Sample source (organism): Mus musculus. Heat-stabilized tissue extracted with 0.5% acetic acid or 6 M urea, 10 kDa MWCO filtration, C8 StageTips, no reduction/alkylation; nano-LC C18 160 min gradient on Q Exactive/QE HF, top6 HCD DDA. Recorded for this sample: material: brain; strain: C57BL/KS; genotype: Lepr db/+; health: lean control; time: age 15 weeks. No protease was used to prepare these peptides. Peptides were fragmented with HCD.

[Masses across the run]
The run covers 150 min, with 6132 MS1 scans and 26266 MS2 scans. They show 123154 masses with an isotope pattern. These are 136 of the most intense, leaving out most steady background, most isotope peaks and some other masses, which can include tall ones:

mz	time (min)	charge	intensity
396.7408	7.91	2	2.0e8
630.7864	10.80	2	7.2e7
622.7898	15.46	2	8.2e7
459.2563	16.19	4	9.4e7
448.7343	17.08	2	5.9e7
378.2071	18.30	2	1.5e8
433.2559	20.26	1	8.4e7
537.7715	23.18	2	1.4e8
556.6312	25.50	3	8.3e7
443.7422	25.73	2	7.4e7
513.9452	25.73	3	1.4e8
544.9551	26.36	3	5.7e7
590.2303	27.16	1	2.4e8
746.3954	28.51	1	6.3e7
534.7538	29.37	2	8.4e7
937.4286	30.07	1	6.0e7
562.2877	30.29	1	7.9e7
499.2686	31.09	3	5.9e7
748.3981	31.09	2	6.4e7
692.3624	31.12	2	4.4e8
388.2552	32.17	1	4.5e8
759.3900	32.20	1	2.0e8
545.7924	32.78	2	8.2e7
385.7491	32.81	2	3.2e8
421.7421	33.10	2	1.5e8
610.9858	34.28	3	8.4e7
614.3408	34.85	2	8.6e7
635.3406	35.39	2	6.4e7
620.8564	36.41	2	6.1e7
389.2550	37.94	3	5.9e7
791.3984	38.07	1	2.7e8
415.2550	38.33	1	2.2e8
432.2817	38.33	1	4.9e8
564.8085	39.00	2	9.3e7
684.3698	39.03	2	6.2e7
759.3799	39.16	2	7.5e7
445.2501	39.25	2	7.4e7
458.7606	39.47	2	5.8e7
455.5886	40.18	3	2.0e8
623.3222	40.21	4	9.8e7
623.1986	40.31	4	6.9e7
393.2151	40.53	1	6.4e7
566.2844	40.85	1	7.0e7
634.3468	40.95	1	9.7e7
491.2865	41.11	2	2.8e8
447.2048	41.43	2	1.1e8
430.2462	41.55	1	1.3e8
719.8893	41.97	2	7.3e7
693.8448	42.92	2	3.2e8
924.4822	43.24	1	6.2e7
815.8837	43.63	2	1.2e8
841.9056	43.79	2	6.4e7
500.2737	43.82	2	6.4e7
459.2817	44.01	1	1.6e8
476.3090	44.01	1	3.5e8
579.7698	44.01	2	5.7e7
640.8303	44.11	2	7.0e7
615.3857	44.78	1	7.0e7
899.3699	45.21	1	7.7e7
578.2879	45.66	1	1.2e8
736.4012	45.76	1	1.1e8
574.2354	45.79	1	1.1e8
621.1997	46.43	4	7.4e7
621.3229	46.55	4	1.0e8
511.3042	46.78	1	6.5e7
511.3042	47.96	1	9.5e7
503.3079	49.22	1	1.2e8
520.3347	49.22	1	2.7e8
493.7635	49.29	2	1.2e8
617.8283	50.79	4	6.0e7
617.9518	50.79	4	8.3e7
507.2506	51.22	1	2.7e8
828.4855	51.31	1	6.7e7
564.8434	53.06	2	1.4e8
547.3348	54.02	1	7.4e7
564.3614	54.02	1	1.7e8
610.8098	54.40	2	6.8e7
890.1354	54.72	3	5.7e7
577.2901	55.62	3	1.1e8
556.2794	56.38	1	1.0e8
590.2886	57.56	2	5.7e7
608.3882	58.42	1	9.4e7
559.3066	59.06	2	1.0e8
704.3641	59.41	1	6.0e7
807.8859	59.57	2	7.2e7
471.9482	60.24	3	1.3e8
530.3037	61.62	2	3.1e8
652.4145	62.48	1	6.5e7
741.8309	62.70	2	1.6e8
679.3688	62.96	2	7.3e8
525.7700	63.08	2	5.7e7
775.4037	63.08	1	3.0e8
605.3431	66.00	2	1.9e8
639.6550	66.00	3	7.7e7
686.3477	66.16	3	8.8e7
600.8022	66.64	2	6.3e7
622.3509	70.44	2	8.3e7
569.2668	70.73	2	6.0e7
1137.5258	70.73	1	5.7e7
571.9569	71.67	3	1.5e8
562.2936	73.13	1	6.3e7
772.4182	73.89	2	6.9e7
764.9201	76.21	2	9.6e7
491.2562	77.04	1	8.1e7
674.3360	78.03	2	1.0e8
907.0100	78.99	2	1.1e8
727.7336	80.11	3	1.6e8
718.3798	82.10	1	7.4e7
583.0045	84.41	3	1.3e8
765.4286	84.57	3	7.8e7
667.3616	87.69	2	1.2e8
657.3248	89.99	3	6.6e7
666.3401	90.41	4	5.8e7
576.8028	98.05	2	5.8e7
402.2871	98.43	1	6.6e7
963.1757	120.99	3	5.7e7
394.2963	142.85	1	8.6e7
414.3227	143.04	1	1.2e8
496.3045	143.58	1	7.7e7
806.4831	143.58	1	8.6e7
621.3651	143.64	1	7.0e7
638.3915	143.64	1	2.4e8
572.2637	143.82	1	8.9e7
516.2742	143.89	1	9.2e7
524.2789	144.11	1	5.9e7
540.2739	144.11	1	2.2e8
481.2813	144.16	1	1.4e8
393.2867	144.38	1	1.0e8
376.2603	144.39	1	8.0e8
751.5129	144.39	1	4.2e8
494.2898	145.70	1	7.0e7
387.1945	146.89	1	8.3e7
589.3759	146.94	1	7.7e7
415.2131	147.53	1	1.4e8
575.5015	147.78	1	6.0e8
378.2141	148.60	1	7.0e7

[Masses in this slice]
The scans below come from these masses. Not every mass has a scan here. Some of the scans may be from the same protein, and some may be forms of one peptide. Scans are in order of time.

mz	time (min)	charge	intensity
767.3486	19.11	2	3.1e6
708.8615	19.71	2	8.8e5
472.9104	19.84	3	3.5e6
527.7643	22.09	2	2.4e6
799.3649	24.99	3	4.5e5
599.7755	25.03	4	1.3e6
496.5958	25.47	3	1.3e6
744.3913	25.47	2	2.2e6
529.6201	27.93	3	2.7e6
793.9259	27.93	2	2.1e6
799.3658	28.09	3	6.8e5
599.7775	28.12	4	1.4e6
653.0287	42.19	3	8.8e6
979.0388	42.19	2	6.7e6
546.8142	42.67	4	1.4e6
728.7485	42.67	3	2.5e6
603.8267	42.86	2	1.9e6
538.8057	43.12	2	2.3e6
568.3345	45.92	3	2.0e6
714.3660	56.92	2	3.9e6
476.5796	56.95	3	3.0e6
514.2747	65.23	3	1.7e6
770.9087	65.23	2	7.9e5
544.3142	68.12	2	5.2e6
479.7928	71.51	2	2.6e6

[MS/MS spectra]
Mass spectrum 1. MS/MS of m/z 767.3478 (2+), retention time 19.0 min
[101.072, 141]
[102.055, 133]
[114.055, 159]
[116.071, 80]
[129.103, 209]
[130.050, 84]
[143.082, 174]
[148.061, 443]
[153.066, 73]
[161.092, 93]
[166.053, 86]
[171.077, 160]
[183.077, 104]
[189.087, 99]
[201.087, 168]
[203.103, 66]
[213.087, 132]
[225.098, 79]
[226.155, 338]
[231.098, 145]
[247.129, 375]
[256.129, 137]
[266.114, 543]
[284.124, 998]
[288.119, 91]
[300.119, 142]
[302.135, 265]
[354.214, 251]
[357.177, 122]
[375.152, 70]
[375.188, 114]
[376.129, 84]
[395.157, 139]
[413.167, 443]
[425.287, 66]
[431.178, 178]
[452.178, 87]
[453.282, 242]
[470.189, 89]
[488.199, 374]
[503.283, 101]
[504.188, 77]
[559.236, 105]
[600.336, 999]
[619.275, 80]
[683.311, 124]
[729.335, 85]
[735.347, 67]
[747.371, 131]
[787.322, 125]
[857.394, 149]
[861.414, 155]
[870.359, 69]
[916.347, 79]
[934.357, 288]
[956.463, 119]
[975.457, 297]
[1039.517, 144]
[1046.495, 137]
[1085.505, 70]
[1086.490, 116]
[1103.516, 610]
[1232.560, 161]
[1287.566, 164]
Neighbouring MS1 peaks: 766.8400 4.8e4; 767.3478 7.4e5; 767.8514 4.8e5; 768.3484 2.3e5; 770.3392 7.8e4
Proposed sequence: (+42.01)-ASTEGANNM(+15.99)PKQVE
Match probability: 0.99
Marked peaks: 600.336 -> y5, 284.124 -> b3-H2O, 1103.516 -> y10, 413.167 -> b4-H2O, 148.061 -> y1, 247.129 -> y2, 488.199 -> b5, 226.155 -> internal PK, 975.457 -> y8, 934.357 -> b9, 302.135 -> b3, 354.214 -> internal PKQ, 453.282 -> internal PKQV, 431.178 -> b4, 201.087 -> b2, 1287.566 -> b12, 1232.560 -> y11, 171.077 -> internal ST-H2O, 114.055 -> b1, 861.414 -> y7, 231.098 -> internal TE, 1039.517 -> y10-CH4SO, 101.072 -> imm(Q), 1046.495 -> y9, 102.055 -> imm(E), 213.087 -> internal TE-H2O, 747.371 -> y6, 787.322 -> b8, 357.177 -> y3-H2O, 1086.490 -> y10-NH3, 375.188 -> y3, 559.236 -> b6, 183.077 -> b2-H2O, 503.283 -> y4, 189.087 -> internal ST, 161.092 -> internal ST-CO, 288.119 -> internal TEG, 470.189 -> b5-H2O, 376.129 -> internal NNM(+15.99), 130.050 -> y1-H2O, 916.347 -> b9-H2O, 375.152 -> internal STEG, 1085.505 -> y10-H2O, 870.359 -> b9-CH4SO, 735.347 -> p-CH4SO²⁺, 203.103 -> internal TE-CO

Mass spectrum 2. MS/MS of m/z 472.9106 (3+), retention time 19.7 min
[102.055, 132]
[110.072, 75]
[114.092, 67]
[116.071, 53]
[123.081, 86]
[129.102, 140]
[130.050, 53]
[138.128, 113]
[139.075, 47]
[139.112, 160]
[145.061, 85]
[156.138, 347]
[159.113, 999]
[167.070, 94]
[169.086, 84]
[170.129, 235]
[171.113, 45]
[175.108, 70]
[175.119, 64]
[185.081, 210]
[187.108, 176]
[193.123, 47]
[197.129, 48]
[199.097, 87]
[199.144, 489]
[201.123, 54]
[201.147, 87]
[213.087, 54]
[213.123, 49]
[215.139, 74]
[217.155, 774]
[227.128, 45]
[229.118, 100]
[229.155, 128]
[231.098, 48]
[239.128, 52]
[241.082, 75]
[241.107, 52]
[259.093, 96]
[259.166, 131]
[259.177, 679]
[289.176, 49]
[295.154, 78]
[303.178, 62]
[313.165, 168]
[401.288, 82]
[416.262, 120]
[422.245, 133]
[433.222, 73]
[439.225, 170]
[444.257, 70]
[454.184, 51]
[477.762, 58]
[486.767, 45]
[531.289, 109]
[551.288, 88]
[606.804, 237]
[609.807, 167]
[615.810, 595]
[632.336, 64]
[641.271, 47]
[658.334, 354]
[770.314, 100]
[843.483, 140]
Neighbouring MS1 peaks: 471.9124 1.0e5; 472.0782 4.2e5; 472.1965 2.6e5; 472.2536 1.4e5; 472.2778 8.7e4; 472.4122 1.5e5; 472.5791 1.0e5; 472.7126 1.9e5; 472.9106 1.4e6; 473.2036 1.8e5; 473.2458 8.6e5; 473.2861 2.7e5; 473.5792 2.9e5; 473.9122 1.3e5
Proposed sequence: SVEEEPWKREK
Match probability: 0.90
Marked peaks: 159.113 -> a2, 615.810 -> y9²⁺, 606.804 -> y9-H2O²⁺, 187.108 -> b2, 843.483 -> y6, 129.102 -> y1-H2O, 422.245 -> y6²⁺, 102.055 -> imm(E), 551.288 -> y8²⁺, 477.762 -> y7-H2O²⁺, 486.767 -> y7²⁺

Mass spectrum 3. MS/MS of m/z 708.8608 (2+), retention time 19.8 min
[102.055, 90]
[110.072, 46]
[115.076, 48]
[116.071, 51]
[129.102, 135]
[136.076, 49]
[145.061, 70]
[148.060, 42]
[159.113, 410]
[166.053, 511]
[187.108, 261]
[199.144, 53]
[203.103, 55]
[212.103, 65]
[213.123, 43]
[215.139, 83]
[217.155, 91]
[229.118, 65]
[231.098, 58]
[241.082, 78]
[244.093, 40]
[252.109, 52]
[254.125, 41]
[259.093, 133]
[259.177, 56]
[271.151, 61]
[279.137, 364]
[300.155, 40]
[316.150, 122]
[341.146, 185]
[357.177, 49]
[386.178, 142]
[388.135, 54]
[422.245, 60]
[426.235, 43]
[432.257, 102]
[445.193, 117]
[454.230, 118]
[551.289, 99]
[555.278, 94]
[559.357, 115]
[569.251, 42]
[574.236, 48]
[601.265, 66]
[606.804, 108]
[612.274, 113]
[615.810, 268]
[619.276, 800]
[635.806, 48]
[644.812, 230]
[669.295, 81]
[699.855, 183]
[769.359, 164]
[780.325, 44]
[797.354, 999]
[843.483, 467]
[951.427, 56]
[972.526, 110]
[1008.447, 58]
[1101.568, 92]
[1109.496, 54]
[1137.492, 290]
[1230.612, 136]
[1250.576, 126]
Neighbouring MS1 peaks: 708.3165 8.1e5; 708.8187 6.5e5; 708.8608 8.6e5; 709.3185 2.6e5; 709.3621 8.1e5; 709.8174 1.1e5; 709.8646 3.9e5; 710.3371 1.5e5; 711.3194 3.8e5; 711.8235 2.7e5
The same neutral mass as scan 2, in a different charge state and at about the same time. Recurring here: scan 2's b2, y6, y6²⁺, y8²⁺ and y9²⁺.
Proposed sequence: SVEEEPWKREK
Match probability: 0.99
Marked peaks: 843.483 -> y6, 159.113 -> a2, 615.810 -> y9²⁺, 187.108 -> b2, 699.855 -> p-H2O²⁺, 1230.612 -> y9, 129.102 -> y1-H2O, 316.150 -> b3, 445.193 -> b4, 972.526 -> y7, 606.804 -> y9-H2O²⁺, 432.257 -> y3, 551.289 -> y8²⁺, 1101.568 -> y8, 102.055 -> imm(E), 422.245 -> y6²⁺, 388.135 -> internal EEE, 574.236 -> b5, 635.806 -> b10²⁺
Probable co-eluting peptide: NRDPEGQPGGELM(+15.99)/2 at m/z 708.32, with 166.053 -> y1, 271.151 -> b2, 279.137 -> y2, 386.178 -> b3, 612.274 -> b5, 619.276 -> y6, 669.295 -> b6, 797.354 -> b7, 951.427 -> b9, 1008.447 -> b10, 1137.492 -> b11, 1250.576 -> b12

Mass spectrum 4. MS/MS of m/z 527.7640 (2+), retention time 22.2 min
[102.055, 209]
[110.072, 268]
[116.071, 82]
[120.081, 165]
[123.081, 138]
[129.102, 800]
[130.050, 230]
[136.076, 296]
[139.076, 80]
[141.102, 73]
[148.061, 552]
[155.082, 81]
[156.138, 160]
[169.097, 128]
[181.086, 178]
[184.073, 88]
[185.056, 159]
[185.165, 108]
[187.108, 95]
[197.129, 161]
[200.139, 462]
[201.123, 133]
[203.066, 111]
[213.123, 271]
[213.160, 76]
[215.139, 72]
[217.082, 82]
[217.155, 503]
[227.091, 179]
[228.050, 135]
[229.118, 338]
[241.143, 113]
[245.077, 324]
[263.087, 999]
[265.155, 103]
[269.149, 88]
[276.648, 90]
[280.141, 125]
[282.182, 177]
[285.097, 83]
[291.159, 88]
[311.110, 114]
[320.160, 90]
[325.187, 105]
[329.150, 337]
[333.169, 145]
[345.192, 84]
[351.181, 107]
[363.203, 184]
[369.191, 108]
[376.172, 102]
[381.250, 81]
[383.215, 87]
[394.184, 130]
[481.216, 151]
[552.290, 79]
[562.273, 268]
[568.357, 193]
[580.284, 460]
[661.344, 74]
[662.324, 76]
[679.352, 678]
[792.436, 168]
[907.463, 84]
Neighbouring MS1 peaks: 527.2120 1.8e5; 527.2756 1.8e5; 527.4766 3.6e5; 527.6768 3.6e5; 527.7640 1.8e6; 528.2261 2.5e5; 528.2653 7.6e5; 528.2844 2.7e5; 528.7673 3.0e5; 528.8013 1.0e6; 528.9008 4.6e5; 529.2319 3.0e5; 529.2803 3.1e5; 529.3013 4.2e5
Proposed sequence: AAHNSVVIDE
Match probability: 0.99
Marked peaks: 263.087 -> y2, 679.352 -> b7, 148.061 -> y1, 580.284 -> b6, 245.077 -> y2-H2O, 110.072 -> imm(H), 562.273 -> b6-H2O, 130.050 -> y1-H2O, 102.055 -> imm(E), 792.436 -> b8, 481.216 -> b5, 394.184 -> b4, 280.141 -> b3, 376.172 -> y3, 907.463 -> b9, 552.290 -> a6, 662.324 -> b7-NH3, 661.344 -> y6

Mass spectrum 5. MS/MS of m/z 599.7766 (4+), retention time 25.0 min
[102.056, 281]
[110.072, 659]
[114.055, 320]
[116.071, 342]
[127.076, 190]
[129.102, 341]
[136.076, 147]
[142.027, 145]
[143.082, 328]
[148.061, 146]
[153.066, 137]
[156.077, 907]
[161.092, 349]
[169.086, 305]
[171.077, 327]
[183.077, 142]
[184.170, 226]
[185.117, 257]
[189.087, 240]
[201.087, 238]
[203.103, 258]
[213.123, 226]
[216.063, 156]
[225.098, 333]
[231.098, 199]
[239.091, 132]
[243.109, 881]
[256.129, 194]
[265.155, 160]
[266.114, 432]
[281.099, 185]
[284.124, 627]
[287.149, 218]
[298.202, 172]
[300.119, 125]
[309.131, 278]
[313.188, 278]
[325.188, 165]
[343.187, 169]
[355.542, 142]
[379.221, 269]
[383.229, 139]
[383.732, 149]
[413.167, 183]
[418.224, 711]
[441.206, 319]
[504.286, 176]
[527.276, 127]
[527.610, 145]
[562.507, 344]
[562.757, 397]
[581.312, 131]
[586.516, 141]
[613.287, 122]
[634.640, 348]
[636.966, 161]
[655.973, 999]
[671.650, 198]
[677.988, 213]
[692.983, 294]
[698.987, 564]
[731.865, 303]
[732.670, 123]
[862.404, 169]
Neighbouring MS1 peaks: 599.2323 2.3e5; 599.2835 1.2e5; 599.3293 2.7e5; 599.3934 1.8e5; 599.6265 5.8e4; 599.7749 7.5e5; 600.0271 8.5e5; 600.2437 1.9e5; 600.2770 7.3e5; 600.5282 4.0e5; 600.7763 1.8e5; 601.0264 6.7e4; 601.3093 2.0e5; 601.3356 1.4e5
Proposed sequence: (+42.01)-ASTEGANNM(+15.99)PKQVEVRMHDSH
Match probability: 0.98
Marked peaks: 655.973 -> y17³⁺, 156.077 -> y1, 243.109 -> y2, 110.072 -> imm(H), 284.124 -> b3-H2O, 698.987 -> y18³⁺, 161.092 -> internal ST-CO, 634.640 -> b17³⁺, 225.098 -> y2-H2O, 171.077 -> internal ST-H2O, 114.055 -> b1, 441.206 -> y7²⁺, 731.865 -> y12²⁺, 102.056 -> imm(E), 203.103 -> internal TE-CO, 189.087 -> internal ST, 201.087 -> b2, 231.098 -> internal TE, 413.167 -> b4-H2O, 862.404 -> y14²⁺, 636.966 -> y16³⁺, 183.077 -> b2-H2O, 732.670 -> y19³⁺, 613.287 -> y15³⁺

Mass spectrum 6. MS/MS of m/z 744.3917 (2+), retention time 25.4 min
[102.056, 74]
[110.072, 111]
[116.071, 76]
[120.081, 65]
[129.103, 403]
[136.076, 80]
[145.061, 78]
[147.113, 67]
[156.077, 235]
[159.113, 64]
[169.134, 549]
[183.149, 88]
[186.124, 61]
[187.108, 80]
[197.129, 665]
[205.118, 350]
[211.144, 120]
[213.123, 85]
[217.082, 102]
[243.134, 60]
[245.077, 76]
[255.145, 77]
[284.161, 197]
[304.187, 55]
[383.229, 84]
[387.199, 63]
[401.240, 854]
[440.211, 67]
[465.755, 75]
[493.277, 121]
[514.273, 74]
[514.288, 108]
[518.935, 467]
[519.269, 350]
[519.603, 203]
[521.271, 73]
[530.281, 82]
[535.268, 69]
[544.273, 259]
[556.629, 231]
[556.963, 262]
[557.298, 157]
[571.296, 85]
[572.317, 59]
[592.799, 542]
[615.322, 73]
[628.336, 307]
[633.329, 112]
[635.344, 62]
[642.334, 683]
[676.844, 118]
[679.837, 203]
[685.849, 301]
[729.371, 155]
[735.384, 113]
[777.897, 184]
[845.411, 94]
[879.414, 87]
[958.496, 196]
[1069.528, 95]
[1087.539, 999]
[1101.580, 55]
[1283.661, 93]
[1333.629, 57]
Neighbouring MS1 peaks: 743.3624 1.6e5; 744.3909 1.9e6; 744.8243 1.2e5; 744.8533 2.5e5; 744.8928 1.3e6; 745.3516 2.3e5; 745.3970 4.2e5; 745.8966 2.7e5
Proposed sequence: GSGGKGKSGEIEPVSV
Match probability: 0.99
Marked peaks: 1087.539 -> b12, 401.240 -> y4, 642.334 -> b14²⁺, 197.129 -> internal PV, 169.134 -> internal PV-CO, 592.799 -> b13²⁺, 205.118 -> y2, 685.849 -> b15²⁺, 544.273 -> b12²⁺, 284.161 -> internal PVS, 958.496 -> b11, 676.844 -> b15-H2O²⁺, 735.384 -> p-H2O²⁺, 633.329 -> b14-H2O²⁺, 1069.528 -> b12-H2O, 845.411 -> b10, 1283.661 -> b14, 383.229 -> y4-H2O, 530.281 -> y5, 187.108 -> y2-H2O, 145.061 -> b2, 514.273 -> y10-NH3²⁺, 102.056 -> imm(E), 535.268 -> b12-H2O²⁺, 387.199 -> b5, 635.344 -> y13-NH3²⁺, 186.124 -> internal GK, 243.134 -> internal EI, 572.317 -> b7, 1101.580 -> y11, 304.187 -> y3

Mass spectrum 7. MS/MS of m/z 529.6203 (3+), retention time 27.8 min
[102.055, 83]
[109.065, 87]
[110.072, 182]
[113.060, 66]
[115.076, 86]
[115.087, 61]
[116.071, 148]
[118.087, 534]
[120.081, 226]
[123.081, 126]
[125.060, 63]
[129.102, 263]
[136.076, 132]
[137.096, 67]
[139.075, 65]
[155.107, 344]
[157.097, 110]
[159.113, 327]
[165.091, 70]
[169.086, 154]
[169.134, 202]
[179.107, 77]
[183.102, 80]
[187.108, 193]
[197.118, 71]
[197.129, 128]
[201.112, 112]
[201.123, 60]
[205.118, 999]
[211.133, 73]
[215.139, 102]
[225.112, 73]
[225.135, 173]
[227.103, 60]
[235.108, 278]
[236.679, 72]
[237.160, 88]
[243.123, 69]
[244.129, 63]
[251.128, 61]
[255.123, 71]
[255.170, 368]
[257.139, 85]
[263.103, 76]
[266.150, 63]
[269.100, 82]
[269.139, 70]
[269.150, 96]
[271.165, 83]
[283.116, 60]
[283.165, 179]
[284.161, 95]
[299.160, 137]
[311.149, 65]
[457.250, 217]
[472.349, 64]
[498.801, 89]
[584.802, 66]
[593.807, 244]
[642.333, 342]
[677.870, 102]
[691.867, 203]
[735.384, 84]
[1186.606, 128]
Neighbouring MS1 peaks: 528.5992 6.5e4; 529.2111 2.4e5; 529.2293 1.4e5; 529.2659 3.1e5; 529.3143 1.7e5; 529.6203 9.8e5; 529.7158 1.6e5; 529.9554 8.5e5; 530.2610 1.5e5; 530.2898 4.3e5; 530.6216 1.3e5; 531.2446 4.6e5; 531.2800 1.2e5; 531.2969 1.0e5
Relative to scan 6, this peptide measures about 99.07 Da heavier. The peaks in common include scan 6's y2. Moved by the same mass, divided by the ion's charge: scan 6's b2 to 244.129 (b3 here), b12 to 1186.606 (b13 here), b12²⁺ to 593.807 (b13²⁺ here), b13²⁺ to 642.333 (b14²⁺ here), b14²⁺ to 691.867 (b15²⁺ here).
Proposed sequence: VGSGGKGKSGEIEPVSV
Match probability: 0.90
Marked peaks: 205.118 -> y2, 118.087 -> y1, 642.333 -> b14²⁺, 129.102 -> a2, 593.807 -> b13²⁺, 691.867 -> b15²⁺, 187.108 -> y2-H2O, 1186.606 -> b13, 157.097 -> b2, 284.161 -> internal PVS, 735.384 -> b16²⁺, 102.055 -> imm(E), 584.802 -> b13-H2O²⁺, 266.150 -> internal PVS-H2O, 244.129 -> b3

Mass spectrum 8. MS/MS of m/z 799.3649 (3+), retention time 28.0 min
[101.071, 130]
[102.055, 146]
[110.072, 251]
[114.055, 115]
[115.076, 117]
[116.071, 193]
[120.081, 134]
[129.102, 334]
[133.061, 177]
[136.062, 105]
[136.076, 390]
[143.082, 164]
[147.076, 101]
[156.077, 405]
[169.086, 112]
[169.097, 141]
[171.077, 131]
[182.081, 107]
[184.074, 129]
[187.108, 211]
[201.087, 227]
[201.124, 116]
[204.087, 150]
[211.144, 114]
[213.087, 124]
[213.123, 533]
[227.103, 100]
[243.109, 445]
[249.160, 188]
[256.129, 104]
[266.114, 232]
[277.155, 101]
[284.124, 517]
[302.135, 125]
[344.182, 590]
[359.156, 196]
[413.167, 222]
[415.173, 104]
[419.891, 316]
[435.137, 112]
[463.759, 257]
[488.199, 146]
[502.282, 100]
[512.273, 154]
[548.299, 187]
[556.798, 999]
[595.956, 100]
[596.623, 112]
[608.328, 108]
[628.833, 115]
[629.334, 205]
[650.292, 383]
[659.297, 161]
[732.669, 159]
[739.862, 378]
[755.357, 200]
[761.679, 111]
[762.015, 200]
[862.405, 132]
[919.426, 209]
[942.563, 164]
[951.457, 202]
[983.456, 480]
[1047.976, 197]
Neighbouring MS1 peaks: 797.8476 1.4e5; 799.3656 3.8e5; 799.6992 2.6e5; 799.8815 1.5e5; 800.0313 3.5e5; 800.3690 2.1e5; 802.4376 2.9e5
The same neutral mass as scan 5, at another charge, but 3 min later. A modification may sit on another residue here, which would move the fragments between the two sites. The peaks in common include scan 5's b1, b2, y1, y2, y14²⁺ and y19³⁺.
Proposed sequence: (+42.01)-ASTEGANNMPKQVEVRM(+15.99)HDSH
Match probability: 0.98
Marked peaks: 284.124 -> b3-H2O, 983.456 -> y17²⁺, 243.109 -> y2, 156.077 -> y1, 739.862 -> y12²⁺, 110.072 -> imm(H), 201.087 -> b2, 413.167 -> b4-H2O, 919.426 -> y15²⁺, 951.457 -> y17-CH4SO²⁺, 762.015 -> y20³⁺ M+1, 1047.976 -> y18²⁺, 359.156 -> internal TEGA, 732.669 -> y19³⁺, 102.055 -> imm(E), 488.199 -> b5, 862.405 -> y14²⁺, 101.071 -> imm(Q), 302.135 -> b3, 114.055 -> b1, 761.679 -> y20³⁺

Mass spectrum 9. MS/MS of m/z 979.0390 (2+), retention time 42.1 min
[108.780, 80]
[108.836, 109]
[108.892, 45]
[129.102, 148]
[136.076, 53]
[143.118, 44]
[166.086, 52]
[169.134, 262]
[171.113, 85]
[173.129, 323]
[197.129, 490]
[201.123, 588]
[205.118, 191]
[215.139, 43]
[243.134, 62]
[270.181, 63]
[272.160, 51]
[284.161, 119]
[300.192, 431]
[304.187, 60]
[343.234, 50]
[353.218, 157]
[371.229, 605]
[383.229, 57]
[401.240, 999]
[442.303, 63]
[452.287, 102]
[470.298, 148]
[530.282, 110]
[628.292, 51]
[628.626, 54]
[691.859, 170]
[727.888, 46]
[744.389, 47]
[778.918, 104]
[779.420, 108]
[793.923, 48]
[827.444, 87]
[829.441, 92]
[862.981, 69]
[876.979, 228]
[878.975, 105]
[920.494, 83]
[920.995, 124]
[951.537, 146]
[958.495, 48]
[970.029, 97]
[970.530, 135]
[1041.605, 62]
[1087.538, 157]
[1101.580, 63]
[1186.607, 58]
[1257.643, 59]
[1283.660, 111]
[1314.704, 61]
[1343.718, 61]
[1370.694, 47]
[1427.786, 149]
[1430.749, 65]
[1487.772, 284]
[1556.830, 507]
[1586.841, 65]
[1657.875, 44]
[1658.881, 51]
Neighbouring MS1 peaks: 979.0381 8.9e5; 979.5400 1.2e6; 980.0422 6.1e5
Against scan 7, this peptide measures about 370.22 Da heavier. Recurring here: scan 7's y2. Moved by the same mass, divided by the ion's charge: scan 7's b13 to 1556.830 (b17 here), b13²⁺ to 778.918 (b17²⁺ here), b14²⁺ to 827.444 (b18²⁺ here), b15²⁺ to 876.979 (b19²⁺ here), b16²⁺ to 920.494 (b20²⁺ here).
Proposed sequence: TVVAVGSGGKGKSGEIEPVSV
Match probability: 0.99
Marked peaks: 401.240 -> y4, 371.229 -> b4, 201.123 -> b2, 1556.830 -> b17, 197.129 -> internal PV, 300.192 -> b3, 173.129 -> a2, 1487.772 -> y16, 169.134 -> internal PV-CO, 876.979 -> b19²⁺, 205.118 -> y2, 353.218 -> b4-H2O, 1427.786 -> b16, 470.298 -> b5, 970.530 -> p-NH3²⁺, 920.995 -> b20²⁺ M+1, 284.161 -> internal PVS, 530.282 -> y5, 779.420 -> b17²⁺ M+1, 878.975 -> y19²⁺, 778.918 -> b17²⁺, 452.287 -> b5-H2O, 970.029 -> p-H2O²⁺, 827.444 -> b18²⁺, 171.113 -> internal VA, 920.494 -> b20²⁺, 1430.749 -> y15, 1586.841 -> y17, 1101.580 -> y11, 270.181 -> internal VVA, 442.303 -> a5, 243.134 -> internal EI, 1041.605 -> b12, 1343.718 -> y14, 1314.704 -> b15, 304.187 -> y3, 383.229 -> y4-H2O, 1658.881 -> y18 M+1, 343.234 -> a4, 793.923 -> y17²⁺, 744.389 -> y16²⁺, 1657.875 -> y18, 143.118 -> internal VA-CO, 215.139 -> internal EI-CO

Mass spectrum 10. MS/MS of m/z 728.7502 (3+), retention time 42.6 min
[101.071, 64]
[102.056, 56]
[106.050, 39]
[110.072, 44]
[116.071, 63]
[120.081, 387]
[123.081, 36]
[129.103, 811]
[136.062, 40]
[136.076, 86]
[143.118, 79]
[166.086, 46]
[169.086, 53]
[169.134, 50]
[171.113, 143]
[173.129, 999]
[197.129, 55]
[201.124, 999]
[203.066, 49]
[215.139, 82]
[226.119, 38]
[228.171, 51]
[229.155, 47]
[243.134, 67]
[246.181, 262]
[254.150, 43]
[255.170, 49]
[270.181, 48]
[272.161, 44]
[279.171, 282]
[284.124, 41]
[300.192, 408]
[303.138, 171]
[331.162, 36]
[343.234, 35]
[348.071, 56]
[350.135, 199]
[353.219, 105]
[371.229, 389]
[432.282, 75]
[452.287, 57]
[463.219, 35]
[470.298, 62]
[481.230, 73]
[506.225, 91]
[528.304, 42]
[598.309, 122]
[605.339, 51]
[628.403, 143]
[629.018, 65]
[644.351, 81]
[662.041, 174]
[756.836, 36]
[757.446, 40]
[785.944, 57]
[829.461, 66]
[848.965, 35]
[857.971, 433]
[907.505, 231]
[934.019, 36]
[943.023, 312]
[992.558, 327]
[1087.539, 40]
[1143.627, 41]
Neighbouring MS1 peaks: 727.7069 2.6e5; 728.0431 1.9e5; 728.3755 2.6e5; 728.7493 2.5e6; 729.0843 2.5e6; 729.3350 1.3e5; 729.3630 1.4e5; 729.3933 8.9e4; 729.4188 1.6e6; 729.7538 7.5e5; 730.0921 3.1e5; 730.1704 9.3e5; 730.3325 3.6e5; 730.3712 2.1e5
Against scan 9, the neutral mass is about 227.17 Da heavier. The peaks in common include scan 9's b2, b3, b4 and b5. Shifted by that mass, divided by the ion's charge: that scan's y2 to 432.282 (y4 here), y4 to 628.403 (y6 here), y5 to 757.446 (y7 here), y16²⁺ to 857.971 (y18²⁺ here), y17²⁺ to 907.505 (y19²⁺ here).
Proposed sequence: TVVAVGSGGKGKSGEIEPVSVKV
Match probability: 0.99
Marked peaks: 173.129 -> y3²⁺, 201.124 -> b2, 857.971 -> y18²⁺, 300.192 -> b3, 371.229 -> b4, 992.558 -> y21²⁺, 943.023 -> y20²⁺, 246.181 -> y2, 907.505 -> y19²⁺, 662.041 -> y21³⁺, 171.113 -> internal VA, 628.403 -> y6, 353.219 -> b4-H2O, 215.139 -> internal EI-CO, 143.118 -> internal VA-CO, 432.282 -> y4, 243.134 -> internal EI, 829.461 -> y17²⁺, 629.018 -> y20³⁺, 470.298 -> b5, 452.287 -> b5-H2O, 785.944 -> y16²⁺, 102.056 -> imm(E), 197.129 -> internal PV, 228.171 -> y2-H2O, 169.134 -> internal PV-CO, 270.181 -> internal VVA, 229.155 -> y2-NH3, 1143.627 -> y11, 757.446 -> y7, 934.019 -> y20-H2O²⁺, 848.965 -> y18-H2O²⁺, 343.234 -> a4

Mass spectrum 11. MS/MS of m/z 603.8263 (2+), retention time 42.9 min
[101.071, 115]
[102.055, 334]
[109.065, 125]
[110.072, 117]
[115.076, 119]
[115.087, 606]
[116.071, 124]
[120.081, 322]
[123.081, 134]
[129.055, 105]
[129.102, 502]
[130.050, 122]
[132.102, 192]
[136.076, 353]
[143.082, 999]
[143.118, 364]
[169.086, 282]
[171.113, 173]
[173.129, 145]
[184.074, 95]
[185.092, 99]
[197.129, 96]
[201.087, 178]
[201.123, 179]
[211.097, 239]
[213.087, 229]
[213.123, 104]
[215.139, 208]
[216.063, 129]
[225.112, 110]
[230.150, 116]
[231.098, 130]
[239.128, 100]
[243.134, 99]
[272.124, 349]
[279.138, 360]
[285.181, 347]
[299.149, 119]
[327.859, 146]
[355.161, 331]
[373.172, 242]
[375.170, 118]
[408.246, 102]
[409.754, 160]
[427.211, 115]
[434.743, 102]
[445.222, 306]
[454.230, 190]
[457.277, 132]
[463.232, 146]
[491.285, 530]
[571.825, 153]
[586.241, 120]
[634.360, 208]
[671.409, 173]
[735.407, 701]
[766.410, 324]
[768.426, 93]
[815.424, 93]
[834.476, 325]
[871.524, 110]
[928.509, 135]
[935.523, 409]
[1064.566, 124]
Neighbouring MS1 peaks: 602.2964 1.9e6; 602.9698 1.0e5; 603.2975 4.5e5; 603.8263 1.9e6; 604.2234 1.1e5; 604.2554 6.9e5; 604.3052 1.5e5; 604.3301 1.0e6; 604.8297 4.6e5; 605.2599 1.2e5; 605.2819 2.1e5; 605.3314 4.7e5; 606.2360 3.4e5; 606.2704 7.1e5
Proposed sequence: AAETVTKGGIM(+15.99)L
Match probability: 0.99
Marked peaks: 143.082 -> b2, 735.407 -> y7, 115.087 -> a2, 935.523 -> y9, 279.138 -> y2, 272.124 -> b3, 102.055 -> imm(E), 355.161 -> b4-H2O, 834.476 -> y8, 373.172 -> b4, 215.139 -> y2-CH4SO, 634.360 -> y6, 132.102 -> y1, 454.230 -> b5-H2O, 671.409 -> y7-CH4SO, 571.825 -> p-CH4SO²⁺, 928.509 -> b10, 1064.566 -> y10, 375.170 -> internal GGIM(+15.99), 871.524 -> y9-CH4SO, 815.424 -> b9

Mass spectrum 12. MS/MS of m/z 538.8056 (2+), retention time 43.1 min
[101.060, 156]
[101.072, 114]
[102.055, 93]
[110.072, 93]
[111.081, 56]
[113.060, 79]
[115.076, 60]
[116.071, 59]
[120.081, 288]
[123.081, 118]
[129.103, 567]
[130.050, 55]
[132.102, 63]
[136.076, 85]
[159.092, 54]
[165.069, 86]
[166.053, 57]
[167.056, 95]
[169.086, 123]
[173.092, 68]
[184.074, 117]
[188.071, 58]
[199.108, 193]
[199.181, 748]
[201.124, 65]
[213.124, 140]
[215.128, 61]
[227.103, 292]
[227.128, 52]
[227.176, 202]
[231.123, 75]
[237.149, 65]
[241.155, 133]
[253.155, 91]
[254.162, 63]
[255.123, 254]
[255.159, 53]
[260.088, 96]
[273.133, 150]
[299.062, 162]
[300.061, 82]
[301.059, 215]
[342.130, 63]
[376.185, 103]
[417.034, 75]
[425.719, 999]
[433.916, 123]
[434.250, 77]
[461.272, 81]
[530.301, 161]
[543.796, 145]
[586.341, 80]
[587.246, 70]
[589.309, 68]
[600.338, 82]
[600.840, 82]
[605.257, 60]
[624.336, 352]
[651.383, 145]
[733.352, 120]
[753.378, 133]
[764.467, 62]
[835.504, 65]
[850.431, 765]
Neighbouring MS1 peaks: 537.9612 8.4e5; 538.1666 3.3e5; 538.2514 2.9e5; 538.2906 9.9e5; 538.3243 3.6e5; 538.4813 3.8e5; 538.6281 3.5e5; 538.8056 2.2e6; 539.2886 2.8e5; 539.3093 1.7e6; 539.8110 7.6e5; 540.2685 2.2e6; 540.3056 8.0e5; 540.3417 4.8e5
Proposed sequence: LLPEYGGTKV
Match probability: 0.90
Marked peaks: 425.719 -> y8²⁺, 850.431 -> y8, 199.181 -> a2, 624.336 -> y6, 227.176 -> b2, 753.378 -> y7, 102.055 -> imm(E), 136.076 -> imm(Y), 461.272 -> y5, 605.257 -> internal PEYGGT

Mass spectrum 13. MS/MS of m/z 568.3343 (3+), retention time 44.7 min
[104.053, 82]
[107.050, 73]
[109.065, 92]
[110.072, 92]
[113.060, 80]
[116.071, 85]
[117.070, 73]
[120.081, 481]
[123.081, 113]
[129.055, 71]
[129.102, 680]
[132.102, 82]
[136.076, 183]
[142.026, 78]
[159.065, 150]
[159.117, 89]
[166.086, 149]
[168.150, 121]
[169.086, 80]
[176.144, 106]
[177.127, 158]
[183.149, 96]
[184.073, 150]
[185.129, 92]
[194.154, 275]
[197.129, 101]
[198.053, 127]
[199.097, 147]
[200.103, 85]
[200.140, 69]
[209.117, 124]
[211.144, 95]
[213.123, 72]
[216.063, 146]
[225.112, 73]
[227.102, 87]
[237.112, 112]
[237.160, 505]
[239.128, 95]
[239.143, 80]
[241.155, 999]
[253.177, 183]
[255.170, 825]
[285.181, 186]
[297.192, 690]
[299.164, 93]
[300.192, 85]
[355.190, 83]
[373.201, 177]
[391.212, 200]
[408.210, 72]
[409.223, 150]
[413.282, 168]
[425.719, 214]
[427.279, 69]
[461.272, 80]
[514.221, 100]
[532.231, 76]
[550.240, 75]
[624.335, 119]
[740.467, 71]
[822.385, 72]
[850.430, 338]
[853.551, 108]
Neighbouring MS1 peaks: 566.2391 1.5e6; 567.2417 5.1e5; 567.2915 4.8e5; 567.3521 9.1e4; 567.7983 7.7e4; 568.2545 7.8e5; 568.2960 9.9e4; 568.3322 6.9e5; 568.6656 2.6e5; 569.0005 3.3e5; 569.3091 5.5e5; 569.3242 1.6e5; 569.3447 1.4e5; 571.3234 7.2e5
Compared with scan 12, this peptide measures about 626.38 Da heavier. The peaks in common include that scan's y5, y6, y8 and y8²⁺. Moved by the same mass: scan 12's b2 to 853.551 (b8 here).
Proposed sequence: KVGDKVLLPEYGGTKV
Match probability: 0.90
Marked peaks: 850.430 -> y8, 425.719 -> y8²⁺, 136.076 -> imm(Y), 624.335 -> y6, 853.551 -> b8, 211.144 -> b2-NH3, 461.272 -> y5, 740.467 -> b7, 427.279 -> b8²⁺

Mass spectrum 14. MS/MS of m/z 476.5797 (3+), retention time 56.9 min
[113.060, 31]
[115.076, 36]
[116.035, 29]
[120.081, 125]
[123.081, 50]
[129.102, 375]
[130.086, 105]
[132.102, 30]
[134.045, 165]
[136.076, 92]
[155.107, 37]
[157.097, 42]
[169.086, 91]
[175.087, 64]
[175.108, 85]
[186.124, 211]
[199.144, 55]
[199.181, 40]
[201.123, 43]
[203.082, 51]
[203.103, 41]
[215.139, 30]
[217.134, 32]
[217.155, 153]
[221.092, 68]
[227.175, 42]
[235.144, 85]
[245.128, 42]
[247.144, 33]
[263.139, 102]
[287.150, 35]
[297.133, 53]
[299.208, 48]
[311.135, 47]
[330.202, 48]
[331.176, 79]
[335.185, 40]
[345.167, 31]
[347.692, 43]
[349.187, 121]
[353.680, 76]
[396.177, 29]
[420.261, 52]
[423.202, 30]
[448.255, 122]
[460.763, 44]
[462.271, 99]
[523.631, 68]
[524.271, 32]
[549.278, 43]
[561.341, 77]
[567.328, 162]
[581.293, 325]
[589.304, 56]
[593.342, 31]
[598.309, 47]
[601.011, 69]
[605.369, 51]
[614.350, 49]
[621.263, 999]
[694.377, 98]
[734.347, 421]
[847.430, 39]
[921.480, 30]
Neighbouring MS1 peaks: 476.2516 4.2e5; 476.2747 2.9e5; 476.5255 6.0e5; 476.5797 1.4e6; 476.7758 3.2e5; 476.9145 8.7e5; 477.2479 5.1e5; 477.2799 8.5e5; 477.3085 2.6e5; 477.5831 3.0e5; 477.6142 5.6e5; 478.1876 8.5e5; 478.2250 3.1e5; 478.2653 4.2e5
Proposed sequence: FRDSDILGKYVD
Match probability: 0.99
Marked peaks: 621.263 -> b5, 734.347 -> b6, 581.293 -> y5, 186.124 -> internal GK, 134.045 -> y1, 120.081 -> imm(F), 448.255 -> internal GKYV, 349.187 -> internal GKY, 263.139 -> internal YV, 462.271 -> internal LGKY, 694.377 -> y6, 136.076 -> imm(Y), 235.144 -> internal YV-CO, 589.304 -> b10-H2O²⁺, 299.208 -> internal LGK, 311.135 -> b5²⁺, 598.309 -> b10²⁺, 347.692 -> y6²⁺, 227.175 -> internal IL, 199.181 -> internal IL-CO, 847.430 -> b7, 287.150 -> b2-NH3, 524.271 -> y4, 116.035 -> y1-H2O, 396.177 -> y3

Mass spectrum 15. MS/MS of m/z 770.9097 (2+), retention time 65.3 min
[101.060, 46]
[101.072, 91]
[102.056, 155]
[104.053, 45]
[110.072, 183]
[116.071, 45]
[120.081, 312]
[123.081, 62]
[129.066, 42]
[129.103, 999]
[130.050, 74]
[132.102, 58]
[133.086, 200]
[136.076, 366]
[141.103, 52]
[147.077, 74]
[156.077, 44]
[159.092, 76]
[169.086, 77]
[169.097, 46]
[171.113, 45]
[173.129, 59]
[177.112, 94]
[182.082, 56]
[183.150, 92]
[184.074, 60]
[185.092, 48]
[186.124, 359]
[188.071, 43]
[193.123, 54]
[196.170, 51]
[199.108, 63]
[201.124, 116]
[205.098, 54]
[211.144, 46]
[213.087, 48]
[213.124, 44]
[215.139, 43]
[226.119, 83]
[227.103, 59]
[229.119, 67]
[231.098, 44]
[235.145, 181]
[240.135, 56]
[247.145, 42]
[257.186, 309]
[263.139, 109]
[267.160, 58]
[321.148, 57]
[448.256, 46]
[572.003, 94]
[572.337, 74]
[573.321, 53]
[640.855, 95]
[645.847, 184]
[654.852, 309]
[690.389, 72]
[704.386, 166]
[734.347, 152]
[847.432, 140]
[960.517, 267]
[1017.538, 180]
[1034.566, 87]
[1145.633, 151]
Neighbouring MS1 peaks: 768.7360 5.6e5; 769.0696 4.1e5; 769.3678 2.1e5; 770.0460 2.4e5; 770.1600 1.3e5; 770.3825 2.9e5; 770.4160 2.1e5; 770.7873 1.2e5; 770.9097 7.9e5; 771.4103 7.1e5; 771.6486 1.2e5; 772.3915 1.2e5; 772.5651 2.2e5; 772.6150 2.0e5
Compared with scan 14, this peptide measures about 113.09 Da heavier. Shifted by that mass, divided by the ion's charge: scan 14's b5 to 734.347 (b6 here), b6 to 847.432 (b7 here), b7 to 960.517 (b8 here), b10²⁺ to 654.852 (b11²⁺ here).
Proposed sequence: LFRDSDILGKYVD
Match probability: 0.99
Marked peaks: 136.076 -> imm(Y), 120.081 -> imm(F), 654.852 -> b11²⁺, 960.517 -> b8, 645.847 -> b11-H2O²⁺, 1017.538 -> b9, 704.386 -> b12²⁺, 734.347 -> b6, 1145.633 -> b10, 847.432 -> b7, 573.321 -> b10²⁺, 448.256 -> internal GKYV

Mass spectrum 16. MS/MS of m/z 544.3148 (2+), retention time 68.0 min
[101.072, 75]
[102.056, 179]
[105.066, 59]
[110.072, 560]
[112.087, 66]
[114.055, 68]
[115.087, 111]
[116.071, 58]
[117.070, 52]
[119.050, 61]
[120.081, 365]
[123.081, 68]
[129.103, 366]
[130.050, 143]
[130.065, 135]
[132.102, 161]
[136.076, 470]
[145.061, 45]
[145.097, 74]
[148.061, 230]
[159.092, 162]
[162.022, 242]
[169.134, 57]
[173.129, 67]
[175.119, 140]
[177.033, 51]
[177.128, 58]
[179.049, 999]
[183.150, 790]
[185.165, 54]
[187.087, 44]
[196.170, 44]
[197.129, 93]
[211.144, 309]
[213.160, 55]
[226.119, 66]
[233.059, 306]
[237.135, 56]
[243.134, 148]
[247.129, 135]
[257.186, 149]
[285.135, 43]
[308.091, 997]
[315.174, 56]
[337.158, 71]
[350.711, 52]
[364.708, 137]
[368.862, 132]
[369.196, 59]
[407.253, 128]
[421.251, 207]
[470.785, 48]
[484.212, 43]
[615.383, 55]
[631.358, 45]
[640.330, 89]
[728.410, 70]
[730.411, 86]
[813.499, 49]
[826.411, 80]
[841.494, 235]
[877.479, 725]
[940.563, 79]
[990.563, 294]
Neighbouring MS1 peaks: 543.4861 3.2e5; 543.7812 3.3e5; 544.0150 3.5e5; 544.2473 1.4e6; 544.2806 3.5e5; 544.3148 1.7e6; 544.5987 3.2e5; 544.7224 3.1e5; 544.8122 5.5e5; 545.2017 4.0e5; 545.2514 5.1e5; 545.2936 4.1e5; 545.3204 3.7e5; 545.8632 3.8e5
Proposed sequence: PLFDRVLVE
Match probability: 0.99
Marked peaks: 183.150 -> a2, 877.479 -> y7, 120.081 -> imm(F), 211.144 -> b2, 990.563 -> y8, 841.494 -> b7, 148.061 -> y1, 421.251 -> b7²⁺, 102.056 -> imm(E), 130.050 -> y1-H2O, 364.708 -> b6²⁺, 247.129 -> y2, 730.411 -> y6, 940.563 -> b8, 728.410 -> b6, 112.087 -> imm(R-NH3), 315.174 -> b5²⁺, 615.383 -> y5, 813.499 -> a7, 470.785 -> b8²⁺

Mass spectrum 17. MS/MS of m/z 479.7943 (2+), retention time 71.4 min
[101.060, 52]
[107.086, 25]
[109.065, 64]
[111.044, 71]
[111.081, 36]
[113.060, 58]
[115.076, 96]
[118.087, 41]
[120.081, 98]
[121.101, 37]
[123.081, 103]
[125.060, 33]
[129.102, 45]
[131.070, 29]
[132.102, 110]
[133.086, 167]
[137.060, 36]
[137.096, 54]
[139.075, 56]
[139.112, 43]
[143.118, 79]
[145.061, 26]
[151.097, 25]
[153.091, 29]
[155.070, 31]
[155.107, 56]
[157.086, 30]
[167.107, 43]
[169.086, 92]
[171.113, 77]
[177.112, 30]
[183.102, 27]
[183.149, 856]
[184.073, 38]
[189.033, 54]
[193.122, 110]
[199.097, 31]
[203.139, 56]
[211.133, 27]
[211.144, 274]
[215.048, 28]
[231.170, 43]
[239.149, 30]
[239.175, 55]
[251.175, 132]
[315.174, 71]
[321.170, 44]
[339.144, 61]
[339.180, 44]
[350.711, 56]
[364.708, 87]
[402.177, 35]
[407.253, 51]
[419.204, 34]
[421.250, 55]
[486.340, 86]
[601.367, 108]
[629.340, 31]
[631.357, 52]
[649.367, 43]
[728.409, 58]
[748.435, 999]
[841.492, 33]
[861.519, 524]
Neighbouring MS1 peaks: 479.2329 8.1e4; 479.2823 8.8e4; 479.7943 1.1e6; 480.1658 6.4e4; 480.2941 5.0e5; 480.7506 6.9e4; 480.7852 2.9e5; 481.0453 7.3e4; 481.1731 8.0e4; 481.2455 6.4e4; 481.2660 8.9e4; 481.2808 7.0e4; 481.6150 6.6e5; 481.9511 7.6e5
Against scan 16, the neutral mass is about 129.04 Da lighter. Recurring here: that scan's b2, b5²⁺, b6, b6²⁺, b7 and b7²⁺. Shifted by that mass: that scan's y2 to 118.087 (y1 here), y5 to 486.340 (y4 here), y6 to 601.367 (y5 here), y7 to 748.435 (y6 here), y8 to 861.519 (y7 here).
Proposed sequence: PLFDRVLV
Match probability: 0.99
Marked peaks: 748.435 -> y6, 183.149 -> a2, 861.519 -> y7, 211.144 -> b2, 601.367 -> y5, 120.081 -> imm(F), 364.708 -> b6²⁺, 486.340 -> y4, 315.174 -> b5²⁺, 728.409 -> b6, 421.250 -> b7²⁺, 231.170 -> y2, 118.087 -> y1, 419.204 -> internal FDR, 841.492 -> b7, 629.340 -> b5

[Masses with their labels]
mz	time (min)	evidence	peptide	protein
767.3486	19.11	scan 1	(+42.01)-ASTEGANNM(+15.99)PKQVE	Slc1a2
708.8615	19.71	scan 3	SVEEEPWKREK	Slc1a2
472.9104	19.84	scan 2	SVEEEPWKREK	Slc1a2
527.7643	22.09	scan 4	AAHNSVVIDE	Slc1a2
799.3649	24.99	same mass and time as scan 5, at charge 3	(+42.01)-ASTEGANNM(+15.99)PKQVEVRMHDSH	Slc1a2
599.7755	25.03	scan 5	(+42.01)-ASTEGANNM(+15.99)PKQVEVRMHDSH	Slc1a2
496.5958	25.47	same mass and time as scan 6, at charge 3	GSGGKGKSGEIEPVSV	Hspe1
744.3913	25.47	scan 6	GSGGKGKSGEIEPVSV	Hspe1
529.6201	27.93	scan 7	VGSGGKGKSGEIEPVSV	Hspe1
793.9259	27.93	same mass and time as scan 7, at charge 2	VGSGGKGKSGEIEPVSV	Hspe1
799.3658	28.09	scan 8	(+42.01)-ASTEGANNMPKQVEVRM(+15.99)HDSH	Slc1a2
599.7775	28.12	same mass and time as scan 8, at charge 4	(+42.01)-ASTEGANNMPKQVEVRM(+15.99)HDSH	Slc1a2
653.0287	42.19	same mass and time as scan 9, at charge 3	TVVAVGSGGKGKSGEIEPVSV	Hspe1
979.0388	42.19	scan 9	TVVAVGSGGKGKSGEIEPVSV	Hspe1
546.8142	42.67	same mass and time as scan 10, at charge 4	TVVAVGSGGKGKSGEIEPVSVKV	Hspe1
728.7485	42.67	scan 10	TVVAVGSGGKGKSGEIEPVSVKV	Hspe1
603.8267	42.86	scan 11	AAETVTKGGIM(+15.99)L	Hspe1
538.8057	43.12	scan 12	LLPEYGGTKV	Hspe1
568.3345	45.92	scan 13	KVGDKVLLPEYGGTKV	Hspe1
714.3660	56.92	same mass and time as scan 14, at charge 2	FRDSDILGKYVD	Hspe1
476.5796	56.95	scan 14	FRDSDILGKYVD	Hspe1
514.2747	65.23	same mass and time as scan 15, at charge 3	LFRDSDILGKYVD	Hspe1
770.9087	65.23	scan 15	LFRDSDILGKYVD	Hspe1
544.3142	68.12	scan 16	PLFDRVLVE	Hspe1
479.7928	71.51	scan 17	PLFDRVLV	Hspe1

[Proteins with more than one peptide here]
- Scans 1, 2, 3, 4, 5 and 8: 4 peptides of Excitatory amino acid transporter 2 (Slc1a2, P43006). These scans cover residues 2-22, 538-547 and 562-572 of its 572 residues.
- Scans 6, 7, 9, 10, 11, 12, 13, 14, 15, 16 and 17: 11 peptides of 10 kDa heat shock protein, mitochondrial (Hspe1, Q64433). These scans cover residues 11-19, 22-33, 45-81 and 90-102 of its 102 residues.